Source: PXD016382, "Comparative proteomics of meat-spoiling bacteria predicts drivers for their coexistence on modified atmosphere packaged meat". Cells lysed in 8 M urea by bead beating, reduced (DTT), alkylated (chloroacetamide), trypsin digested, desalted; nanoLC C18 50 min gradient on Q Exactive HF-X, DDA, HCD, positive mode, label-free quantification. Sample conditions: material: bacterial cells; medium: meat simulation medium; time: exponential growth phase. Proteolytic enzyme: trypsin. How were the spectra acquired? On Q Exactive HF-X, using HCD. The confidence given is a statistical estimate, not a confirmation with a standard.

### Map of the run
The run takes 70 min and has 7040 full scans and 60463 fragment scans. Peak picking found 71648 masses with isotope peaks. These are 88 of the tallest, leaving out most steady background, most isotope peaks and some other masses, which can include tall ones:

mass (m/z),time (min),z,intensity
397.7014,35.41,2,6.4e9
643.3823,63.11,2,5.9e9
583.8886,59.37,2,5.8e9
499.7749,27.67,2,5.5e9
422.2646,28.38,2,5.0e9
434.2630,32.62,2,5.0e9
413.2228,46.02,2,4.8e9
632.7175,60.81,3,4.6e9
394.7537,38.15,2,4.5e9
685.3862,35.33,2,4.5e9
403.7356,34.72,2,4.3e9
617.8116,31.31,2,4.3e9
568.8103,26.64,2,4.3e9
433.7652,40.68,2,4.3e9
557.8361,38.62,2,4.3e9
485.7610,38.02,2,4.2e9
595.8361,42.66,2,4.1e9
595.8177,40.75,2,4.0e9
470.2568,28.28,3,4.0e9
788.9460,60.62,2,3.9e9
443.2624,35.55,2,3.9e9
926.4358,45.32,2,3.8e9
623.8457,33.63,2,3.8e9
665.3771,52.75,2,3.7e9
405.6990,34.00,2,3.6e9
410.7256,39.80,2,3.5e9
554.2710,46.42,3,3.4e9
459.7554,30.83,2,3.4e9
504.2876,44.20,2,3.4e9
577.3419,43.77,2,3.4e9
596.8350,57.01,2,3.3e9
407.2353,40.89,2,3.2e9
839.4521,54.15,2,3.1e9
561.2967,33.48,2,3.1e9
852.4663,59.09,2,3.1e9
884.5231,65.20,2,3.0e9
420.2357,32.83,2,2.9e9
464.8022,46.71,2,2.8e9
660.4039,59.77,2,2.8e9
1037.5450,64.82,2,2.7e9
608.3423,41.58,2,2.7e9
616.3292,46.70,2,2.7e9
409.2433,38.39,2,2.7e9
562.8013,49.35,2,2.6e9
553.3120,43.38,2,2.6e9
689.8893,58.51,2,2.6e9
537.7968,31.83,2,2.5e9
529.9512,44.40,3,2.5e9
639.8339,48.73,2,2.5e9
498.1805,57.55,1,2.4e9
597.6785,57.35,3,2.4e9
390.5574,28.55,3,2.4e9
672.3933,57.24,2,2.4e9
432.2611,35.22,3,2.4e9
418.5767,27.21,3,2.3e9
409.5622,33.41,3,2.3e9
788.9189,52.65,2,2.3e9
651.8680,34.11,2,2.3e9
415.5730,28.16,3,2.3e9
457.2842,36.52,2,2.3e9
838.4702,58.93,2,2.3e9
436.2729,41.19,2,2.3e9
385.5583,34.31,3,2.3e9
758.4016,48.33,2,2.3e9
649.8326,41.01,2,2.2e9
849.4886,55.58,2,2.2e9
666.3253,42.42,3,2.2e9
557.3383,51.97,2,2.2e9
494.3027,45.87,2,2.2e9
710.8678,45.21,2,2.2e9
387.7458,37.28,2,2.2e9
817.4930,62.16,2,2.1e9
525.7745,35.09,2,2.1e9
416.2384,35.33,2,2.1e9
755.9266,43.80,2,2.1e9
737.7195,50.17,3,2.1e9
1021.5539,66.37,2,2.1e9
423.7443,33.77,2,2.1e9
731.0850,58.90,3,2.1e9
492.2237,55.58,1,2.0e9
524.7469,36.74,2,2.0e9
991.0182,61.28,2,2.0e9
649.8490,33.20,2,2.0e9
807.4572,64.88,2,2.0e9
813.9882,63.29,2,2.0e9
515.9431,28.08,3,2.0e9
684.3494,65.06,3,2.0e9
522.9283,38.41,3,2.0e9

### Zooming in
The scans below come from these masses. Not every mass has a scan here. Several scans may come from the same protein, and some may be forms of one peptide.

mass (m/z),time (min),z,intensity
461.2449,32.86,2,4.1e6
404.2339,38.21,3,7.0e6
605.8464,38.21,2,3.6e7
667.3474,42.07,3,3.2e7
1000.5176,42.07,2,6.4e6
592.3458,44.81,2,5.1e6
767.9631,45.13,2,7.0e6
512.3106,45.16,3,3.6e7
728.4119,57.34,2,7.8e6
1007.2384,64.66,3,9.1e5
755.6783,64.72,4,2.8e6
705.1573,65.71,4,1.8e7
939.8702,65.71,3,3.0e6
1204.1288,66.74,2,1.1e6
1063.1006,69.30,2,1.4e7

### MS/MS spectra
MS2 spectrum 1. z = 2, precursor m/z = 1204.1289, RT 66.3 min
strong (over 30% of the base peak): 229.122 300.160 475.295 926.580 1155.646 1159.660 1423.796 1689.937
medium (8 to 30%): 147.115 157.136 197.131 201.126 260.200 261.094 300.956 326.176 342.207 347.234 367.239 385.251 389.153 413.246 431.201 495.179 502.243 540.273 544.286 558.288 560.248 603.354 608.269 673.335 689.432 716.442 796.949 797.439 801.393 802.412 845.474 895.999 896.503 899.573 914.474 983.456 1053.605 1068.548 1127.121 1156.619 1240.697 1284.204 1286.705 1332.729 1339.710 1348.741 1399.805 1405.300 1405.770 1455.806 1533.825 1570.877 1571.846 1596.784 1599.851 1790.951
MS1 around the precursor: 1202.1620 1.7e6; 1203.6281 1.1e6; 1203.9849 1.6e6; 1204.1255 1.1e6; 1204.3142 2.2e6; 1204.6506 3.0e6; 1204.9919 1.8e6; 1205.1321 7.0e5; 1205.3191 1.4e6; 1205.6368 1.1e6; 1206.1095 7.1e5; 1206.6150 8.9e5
Matched peaks:
147.115  y1
260.200  y2
475.295  y5
603.354  y6
716.442  y7
926.580  y9
1423.796  y14
1570.877  y15
229.122  b2
342.207  b3
558.288  b5
983.456  b8
540.273  b5-H2O
201.126  a2
326.176  int DIP
495.179  int SEYD
Possible sequences:
1) DLLSEYDFPGDDIPIIQGSALK with an M+1 precursor [90%]
From: Elongation factor Tu (tuf, A0A1D2KGU1)

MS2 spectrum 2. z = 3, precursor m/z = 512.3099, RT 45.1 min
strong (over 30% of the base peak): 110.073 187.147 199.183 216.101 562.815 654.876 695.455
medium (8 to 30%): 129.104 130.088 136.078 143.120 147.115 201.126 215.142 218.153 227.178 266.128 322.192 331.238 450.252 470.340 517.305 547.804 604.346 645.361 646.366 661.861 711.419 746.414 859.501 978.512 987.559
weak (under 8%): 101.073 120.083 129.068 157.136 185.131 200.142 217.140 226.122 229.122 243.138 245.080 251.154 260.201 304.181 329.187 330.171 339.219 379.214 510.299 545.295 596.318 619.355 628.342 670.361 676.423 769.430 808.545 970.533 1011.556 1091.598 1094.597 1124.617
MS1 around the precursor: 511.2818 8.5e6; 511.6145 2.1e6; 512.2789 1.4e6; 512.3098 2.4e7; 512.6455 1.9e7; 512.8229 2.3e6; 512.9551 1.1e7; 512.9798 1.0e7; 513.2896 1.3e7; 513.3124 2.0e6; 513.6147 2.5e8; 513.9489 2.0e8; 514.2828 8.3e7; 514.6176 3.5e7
Matched peaks:
147.115  y1
218.153  y2
331.238  y3
517.305  y5
645.361  y6
746.414  y7
859.501  y8
987.559  y9
1124.617  y10
562.815  y10^2
619.355  y11^2
654.876  y12^2
711.419  y13^2
227.178  b2
676.423  b6
129.104  y1-H2O
130.088  y1-NH3
200.142  y2-H2O
201.126  y2-NH3
628.342  y6-NH3
970.533  y9-NH3
646.366  y12-NH3^2
199.183  a2
157.136  int IA-CO
185.131  int IA
187.147  int IT-CO
215.142  int IT
243.138  int EL
251.154  int LH
266.128  int HQ
322.192  int ALH
379.214  int LHQ
450.252  int ALHQ
101.073  imm(Q)
110.073  imm(H)
Possible sequences:
1) LIALHQITQGELAK [99%]
From: DNA-binding protein Spo0J-like (noc, A0A1D2JYU8)

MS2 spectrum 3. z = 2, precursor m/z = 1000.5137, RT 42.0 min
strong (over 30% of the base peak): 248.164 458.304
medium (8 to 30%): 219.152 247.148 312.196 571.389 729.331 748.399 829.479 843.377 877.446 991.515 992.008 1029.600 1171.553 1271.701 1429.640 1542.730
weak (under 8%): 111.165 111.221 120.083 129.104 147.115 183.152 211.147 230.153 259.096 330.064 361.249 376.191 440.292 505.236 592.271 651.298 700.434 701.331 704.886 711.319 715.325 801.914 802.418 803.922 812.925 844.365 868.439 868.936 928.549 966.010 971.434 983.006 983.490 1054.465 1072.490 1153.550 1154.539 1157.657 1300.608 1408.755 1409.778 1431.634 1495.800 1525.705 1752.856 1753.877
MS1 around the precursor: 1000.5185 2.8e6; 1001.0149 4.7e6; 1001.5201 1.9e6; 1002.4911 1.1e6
Matched peaks:
147.115  y1
248.164  y2
361.249  y3
458.304  y4
571.389  y5
700.434  y6
829.479  y7
928.549  y8
1029.600  y9
1157.657  y10
1271.701  y11
1408.755  y12
704.886  y12^2
1495.800  y13
748.399  y13^2
812.925  y14^2
1753.877  y15
877.446  y15^2
247.148  b2
376.191  b3
505.236  b4
592.271  b5
729.331  b6
843.377  b7
971.434  b8
1072.490  b9
1171.553  b10
1300.608  b11
1429.640  b12
715.325  b12^2
1542.730  b13
1752.856  b15
129.104  y1-H2O
230.153  y2-H2O
440.292  y4-H2O
803.922  y14-H2O^2
868.439  y15-H2O^2
868.936  y15-NH3^2
711.319  b6-H2O
1054.465  b9-H2O
1153.550  b10-H2O
1525.705  b13-NH3
219.152  a2
701.331  a6
991.515  precursor-H2O^2
992.008  precursor-NH3^2
183.152  int LP-CO
211.147  int LP
259.096  int EE
312.196  int PIT
120.083  imm(F)
Possible sequences:
1) FVEESHNQTVEELPITK [99%]
From: DNA-binding protein Spo0J-like (noc, A0A1D2JYU8)

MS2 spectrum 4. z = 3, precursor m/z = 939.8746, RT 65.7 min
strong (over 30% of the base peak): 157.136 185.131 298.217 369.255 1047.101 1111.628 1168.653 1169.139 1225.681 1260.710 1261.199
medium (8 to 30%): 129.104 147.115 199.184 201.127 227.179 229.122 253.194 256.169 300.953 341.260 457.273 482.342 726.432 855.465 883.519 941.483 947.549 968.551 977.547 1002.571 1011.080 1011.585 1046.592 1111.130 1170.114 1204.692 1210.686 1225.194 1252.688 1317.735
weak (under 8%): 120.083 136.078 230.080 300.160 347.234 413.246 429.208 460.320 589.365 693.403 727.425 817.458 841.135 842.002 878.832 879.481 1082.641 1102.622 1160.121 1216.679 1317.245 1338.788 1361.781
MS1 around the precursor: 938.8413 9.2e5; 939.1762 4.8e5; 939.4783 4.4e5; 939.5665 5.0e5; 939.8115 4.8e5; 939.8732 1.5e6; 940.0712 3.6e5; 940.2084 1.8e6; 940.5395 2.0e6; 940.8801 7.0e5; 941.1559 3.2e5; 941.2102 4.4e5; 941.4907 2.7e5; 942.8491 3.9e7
Matched peaks:
147.115  y1
347.234  y3
460.320  y4
589.365  y5
855.465  y7
968.551  y8
1210.686  y10
1338.788  y11
726.432  y12^2
1011.080  y17^2
1111.130  y19^2
1260.710  y22^2
1317.245  y23^2
185.131  b2
298.217  b3
369.255  b4
482.342  b5
1046.592  b19^2
129.104  y1-H2O
1002.571  y17-NH3^2
1160.121  y20-NH3^2
1216.679  y21-NH3^2
157.136  a2
341.260  a4
300.160  int ALD
413.246  int IALD
1011.585  y17^2 M+1
1047.101  b19^2 M+1
1111.628  y19^2 M+1
1317.735  y23^2 M+1
Possible sequences:
1) ALIALDEAQQAELLKEIIEHELTVK [99%]
From: DNA-binding protein Spo0J-like (noc, A0A1D2JYU8)

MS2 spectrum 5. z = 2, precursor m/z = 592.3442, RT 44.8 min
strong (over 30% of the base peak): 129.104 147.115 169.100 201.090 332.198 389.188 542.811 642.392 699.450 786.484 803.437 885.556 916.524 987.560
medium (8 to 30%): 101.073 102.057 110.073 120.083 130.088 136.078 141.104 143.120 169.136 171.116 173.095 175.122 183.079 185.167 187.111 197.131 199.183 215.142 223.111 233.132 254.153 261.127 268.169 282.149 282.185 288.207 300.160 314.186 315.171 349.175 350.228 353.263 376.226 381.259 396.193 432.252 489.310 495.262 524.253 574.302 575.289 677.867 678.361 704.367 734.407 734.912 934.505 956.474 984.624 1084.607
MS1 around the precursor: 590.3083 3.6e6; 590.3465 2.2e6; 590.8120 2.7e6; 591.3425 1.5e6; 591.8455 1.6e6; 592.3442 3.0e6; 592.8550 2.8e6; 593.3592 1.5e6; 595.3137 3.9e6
Matched peaks:
147.115  y1
349.175  y3
704.367  y6
803.437  y7
916.524  y8
987.560  y9
1084.607  y10
542.811  y10^2
197.131  b2
268.169  b3
381.259  b4
129.104  y1-H2O
130.088  y1-NH3
169.136  a2
353.263  a4
282.185  int PAI
101.073  imm(Q)
Possible sequences:
1) VPAIVNQLSDK [99%]
From: DNA-binding protein Spo0J-like (noc, A0A1D2JYU8)

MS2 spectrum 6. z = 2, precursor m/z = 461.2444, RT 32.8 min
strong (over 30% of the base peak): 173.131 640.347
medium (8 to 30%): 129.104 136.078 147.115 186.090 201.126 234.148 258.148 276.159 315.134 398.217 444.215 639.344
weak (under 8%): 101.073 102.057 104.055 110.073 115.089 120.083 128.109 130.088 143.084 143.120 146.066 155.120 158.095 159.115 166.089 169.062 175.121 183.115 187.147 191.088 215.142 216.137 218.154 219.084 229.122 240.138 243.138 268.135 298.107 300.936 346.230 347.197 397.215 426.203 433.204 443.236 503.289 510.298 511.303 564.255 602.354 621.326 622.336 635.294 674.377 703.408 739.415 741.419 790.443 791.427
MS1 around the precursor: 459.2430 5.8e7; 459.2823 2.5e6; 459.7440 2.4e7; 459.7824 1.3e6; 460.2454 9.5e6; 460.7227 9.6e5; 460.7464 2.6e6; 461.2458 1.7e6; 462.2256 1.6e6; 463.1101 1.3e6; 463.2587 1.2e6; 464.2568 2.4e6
Matched peaks:
147.115  y1
503.289  y5
602.354  y6
703.408  y7
790.443  y8
219.084  b2
129.104  y1-H2O
130.088  y1-NH3
191.088  a2
102.057  imm(E)
104.055  imm(M)
Possible sequences:
1) MSTVGEGLK [90%]
From: Putative transporter MmpL family (BTBSAS_40005, A0A2X0SAS8)

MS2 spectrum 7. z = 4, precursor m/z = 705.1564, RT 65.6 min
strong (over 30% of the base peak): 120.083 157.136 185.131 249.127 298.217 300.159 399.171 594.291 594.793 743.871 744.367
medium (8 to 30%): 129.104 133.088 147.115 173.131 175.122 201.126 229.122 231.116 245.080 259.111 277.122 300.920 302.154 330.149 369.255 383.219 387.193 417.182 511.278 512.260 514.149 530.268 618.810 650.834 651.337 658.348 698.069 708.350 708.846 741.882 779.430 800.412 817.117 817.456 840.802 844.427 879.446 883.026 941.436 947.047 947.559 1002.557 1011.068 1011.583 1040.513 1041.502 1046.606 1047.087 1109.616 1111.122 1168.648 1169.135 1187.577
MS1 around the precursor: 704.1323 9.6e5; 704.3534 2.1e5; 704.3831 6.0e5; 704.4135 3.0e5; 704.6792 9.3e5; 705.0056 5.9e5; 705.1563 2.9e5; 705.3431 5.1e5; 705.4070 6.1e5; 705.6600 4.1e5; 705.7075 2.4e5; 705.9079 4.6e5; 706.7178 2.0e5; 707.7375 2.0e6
Same neutral mass as scan 4, in a different charge state and at about the same time. Recurring here: scan 4's b2, b3, b4, y1 and y19^2.
Matched peaks:
147.115  y1
883.026  y15^2
947.047  y16^2
1046.606  y18^2
698.069  y18^3
1111.122  y19^2
1168.648  y20^2
779.430  y20^3
817.117  y21^3
840.802  y22^3
185.131  b2
298.217  b3
369.255  b4
129.104  y1-H2O
157.136  a2
300.159  int ALD
817.456  y21^3 M+1
Possible sequences:
1) ALIALDEAQQAELLKEIIEHELTVK [90%]
From: DNA-binding protein Spo0J-like (noc, A0A1D2JYU8)

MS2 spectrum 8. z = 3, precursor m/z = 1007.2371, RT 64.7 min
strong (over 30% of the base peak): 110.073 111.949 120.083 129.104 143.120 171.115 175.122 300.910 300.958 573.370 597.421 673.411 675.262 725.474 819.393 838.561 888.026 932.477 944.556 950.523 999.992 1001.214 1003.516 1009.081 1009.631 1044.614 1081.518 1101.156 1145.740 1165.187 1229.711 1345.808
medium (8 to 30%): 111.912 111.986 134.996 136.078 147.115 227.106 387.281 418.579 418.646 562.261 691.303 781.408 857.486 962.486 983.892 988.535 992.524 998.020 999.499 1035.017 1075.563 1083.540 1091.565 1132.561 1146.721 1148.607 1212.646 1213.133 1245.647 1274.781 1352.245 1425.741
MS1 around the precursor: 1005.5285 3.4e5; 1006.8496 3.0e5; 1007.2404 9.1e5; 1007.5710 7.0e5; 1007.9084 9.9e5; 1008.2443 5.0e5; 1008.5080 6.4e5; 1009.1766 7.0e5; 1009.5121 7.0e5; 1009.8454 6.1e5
Matched peaks:
175.122  y1
387.281  y3
597.421  y5
725.474  y6
838.561  y7
1145.740  y10
573.370  y10^2
1274.781  y11
1345.808  y12
673.411  y12^2
888.026  y16^2
944.556  y17^2
1009.081  y18^2
1044.614  y19^2
1101.156  y20^2
1165.187  y21^2
1229.711  y22^2
950.523  y25^3
171.115  b2
562.261  b5
691.303  b6
819.393  b7
932.477  b8
1003.516  b9
1132.561  b10
1245.647  b11
781.408  b14^2
1035.017  b19^2
1091.565  b20^2
143.120  a2
1001.214  precursor-H2O^3
110.073  imm(H)
120.083  imm(F)
Possible sequences:
1) AVFDEEKIAELSQTIAEHGLIQPIIVR [99%]
From: DNA-binding protein Spo0J-like (noc, A0A1D2JYU8)

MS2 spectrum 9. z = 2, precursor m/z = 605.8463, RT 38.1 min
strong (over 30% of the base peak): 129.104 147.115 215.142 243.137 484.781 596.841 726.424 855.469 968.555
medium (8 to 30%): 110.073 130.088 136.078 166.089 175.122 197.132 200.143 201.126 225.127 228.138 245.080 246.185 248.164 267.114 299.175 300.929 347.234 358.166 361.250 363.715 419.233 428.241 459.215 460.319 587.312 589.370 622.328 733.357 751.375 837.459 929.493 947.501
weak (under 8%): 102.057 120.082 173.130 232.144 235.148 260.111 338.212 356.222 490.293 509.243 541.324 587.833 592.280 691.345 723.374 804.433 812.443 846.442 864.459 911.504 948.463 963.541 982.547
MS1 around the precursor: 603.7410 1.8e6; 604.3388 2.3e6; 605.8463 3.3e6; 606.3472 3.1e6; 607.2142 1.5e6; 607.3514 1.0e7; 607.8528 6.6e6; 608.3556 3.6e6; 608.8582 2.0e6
Against scan 4, the neutral mass is about 1606.92 Da lighter. The peaks in common include scan 4's y1, y3, y4, y5, y7 and y8.
Matched peaks:
147.115  y1
246.185  y2
347.234  y3
460.319  y4
589.370  y5
726.424  y6
363.715  y6^2
855.469  y7
428.241  y7^2
968.555  y8
484.781  y8^2
541.324  y9^2
243.137  b2
356.222  b3
622.328  b5
751.375  b6
864.459  b7
129.104  y1-H2O
130.088  y1-NH3
837.459  y7-H2O
419.233  y7-H2O^2
225.127  b2-H2O
338.212  b3-H2O
733.357  b6-H2O
846.442  b7-H2O
947.501  b8-H2O
102.057  a1
215.142  a2
723.374  a6
596.841  precursor-H2O^2
173.130  int TV-CO
201.126  int TV
267.114  int EH
509.243  int IEHE
110.073  imm(H)
Possible sequences:
1) EIIEHELTVK [99%]
From: DNA-binding protein Spo0J-like (noc, A0A1D2JYU8)

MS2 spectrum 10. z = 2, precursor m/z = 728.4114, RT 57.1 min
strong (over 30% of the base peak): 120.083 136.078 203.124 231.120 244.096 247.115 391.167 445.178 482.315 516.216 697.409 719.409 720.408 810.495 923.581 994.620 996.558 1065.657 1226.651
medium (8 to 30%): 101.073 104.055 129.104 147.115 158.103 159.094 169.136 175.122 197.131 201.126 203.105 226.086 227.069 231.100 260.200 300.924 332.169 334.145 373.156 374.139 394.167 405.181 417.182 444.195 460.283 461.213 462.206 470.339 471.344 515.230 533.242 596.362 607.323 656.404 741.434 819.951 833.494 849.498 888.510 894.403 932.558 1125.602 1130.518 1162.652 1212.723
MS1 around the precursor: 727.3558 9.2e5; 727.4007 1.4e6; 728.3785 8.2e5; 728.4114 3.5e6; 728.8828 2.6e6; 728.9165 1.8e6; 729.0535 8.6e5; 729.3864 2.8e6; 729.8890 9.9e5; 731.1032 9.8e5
Matched peaks:
175.122  y1
482.315  y4
596.362  y5
697.409  y6
810.495  y7
923.581  y8
994.620  y9
1065.657  y10
1212.723  y11
244.096  b2
391.167  b3
462.206  b4
533.242  b5
226.086  b2-H2O
227.069  b2-NH3
373.156  b3-H2O
374.139  b3-NH3
444.195  b4-H2O
445.178  b4-NH3
515.230  b5-H2O
516.216  b5-NH3
101.073  a1
719.409  precursor-H2O^2
334.145  int DFA
405.181  int DFAA
120.083  imm(F)
Possible sequences:
1) QDFAAILTNPPIR [99%]
From: Class I SAM-dependent methyltransferase (CNY62_06425, A0A1D2KCY1)

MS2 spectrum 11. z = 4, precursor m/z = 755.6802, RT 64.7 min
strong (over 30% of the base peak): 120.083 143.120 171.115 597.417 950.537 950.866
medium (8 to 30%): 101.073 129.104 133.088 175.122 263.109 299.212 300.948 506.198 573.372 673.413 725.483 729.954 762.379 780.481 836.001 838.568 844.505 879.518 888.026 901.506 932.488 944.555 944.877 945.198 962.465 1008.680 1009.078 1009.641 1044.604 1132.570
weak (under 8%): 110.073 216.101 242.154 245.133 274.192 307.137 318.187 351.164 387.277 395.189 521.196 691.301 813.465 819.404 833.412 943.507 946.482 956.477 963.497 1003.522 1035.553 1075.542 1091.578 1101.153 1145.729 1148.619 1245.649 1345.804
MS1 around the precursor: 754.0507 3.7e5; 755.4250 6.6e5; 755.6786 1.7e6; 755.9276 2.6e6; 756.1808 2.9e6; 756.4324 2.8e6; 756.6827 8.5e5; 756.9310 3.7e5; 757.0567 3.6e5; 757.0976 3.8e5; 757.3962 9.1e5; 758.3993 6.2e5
The same neutral mass as scan 8, at another charge and at about the same time. Recurring here: that scan's y12, y12^2, y16^2, y17^2, y18^2, y19^2, y20^2 and y25^3.
Matched peaks:
175.122  y1
274.192  y2
387.277  y3
597.417  y5
299.212  y5^2
725.483  y6
838.568  y7
1008.680  y9
1145.729  y10
573.372  y10^2
1345.804  y12
673.413  y12^2
729.954  y13^2
780.481  y14^2
844.505  y15^2
888.026  y16^2
944.555  y17^2
1009.078  y18^2
1044.604  y19^2
1101.153  y20^2
901.506  y24^3
950.537  y25^3
171.115  b2
318.187  b3
691.301  b6
819.404  b7
932.488  b8
1003.522  b9
1132.570  b10
1245.649  b11
1091.578  b20^2
836.001  y15-NH3^2
879.518  y16-NH3^2
143.120  a2
216.101  int SQ
242.154  int IQ
263.109  int FD
521.196  int FDEE
101.073  imm(Q)
110.073  imm(H)
120.083  imm(F)
950.866  y25^3 M+1
Possible sequences:
1) AVFDEEKIAELSQTIAEHGLIQPIIVR [99%]
From: DNA-binding protein Spo0J-like (noc, A0A1D2JYU8)

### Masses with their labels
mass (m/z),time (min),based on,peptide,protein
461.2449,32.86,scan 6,MSTVGEGLK,Putative transporter MmpL family (A0A2X0SAS8)
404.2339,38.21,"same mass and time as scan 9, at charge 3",EIIEHELTVK,noc
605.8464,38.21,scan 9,EIIEHELTVK,noc
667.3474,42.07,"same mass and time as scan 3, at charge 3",FVEESHNQTVEELPITK,noc
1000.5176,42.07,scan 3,FVEESHNQTVEELPITK,noc
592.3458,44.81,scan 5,VPAIVNQLSDK,noc
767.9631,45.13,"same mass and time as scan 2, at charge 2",LIALHQITQGELAK,noc
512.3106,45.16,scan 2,LIALHQITQGELAK,noc
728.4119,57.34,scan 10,QDFAAILTNPPIR,Class I SAM-dependent methyltransferase (A0A1D2KCY1)
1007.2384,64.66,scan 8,AVFDEEKIAELSQTIAEHGLIQPIIVR,noc
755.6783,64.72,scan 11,AVFDEEKIAELSQTIAEHGLIQPIIVR,noc
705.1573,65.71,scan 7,ALIALDEAQQAELLKEIIEHELTVK,noc
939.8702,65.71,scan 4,ALIALDEAQQAELLKEIIEHELTVK,noc
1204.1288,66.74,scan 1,DLLSEYDFPGDDIPIIQGSALK with an M+1 precursor,tuf
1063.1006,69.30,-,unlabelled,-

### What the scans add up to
- Scans 2, 3, 4, 5, 7, 8, 9 and 11: 6 peptides of DNA-binding protein Spo0J-like (noc, A0A1D2JYU8). These scans cover residues 22-38, 48-74, 101-111, 139-152 and 190-214 of its 282 residues.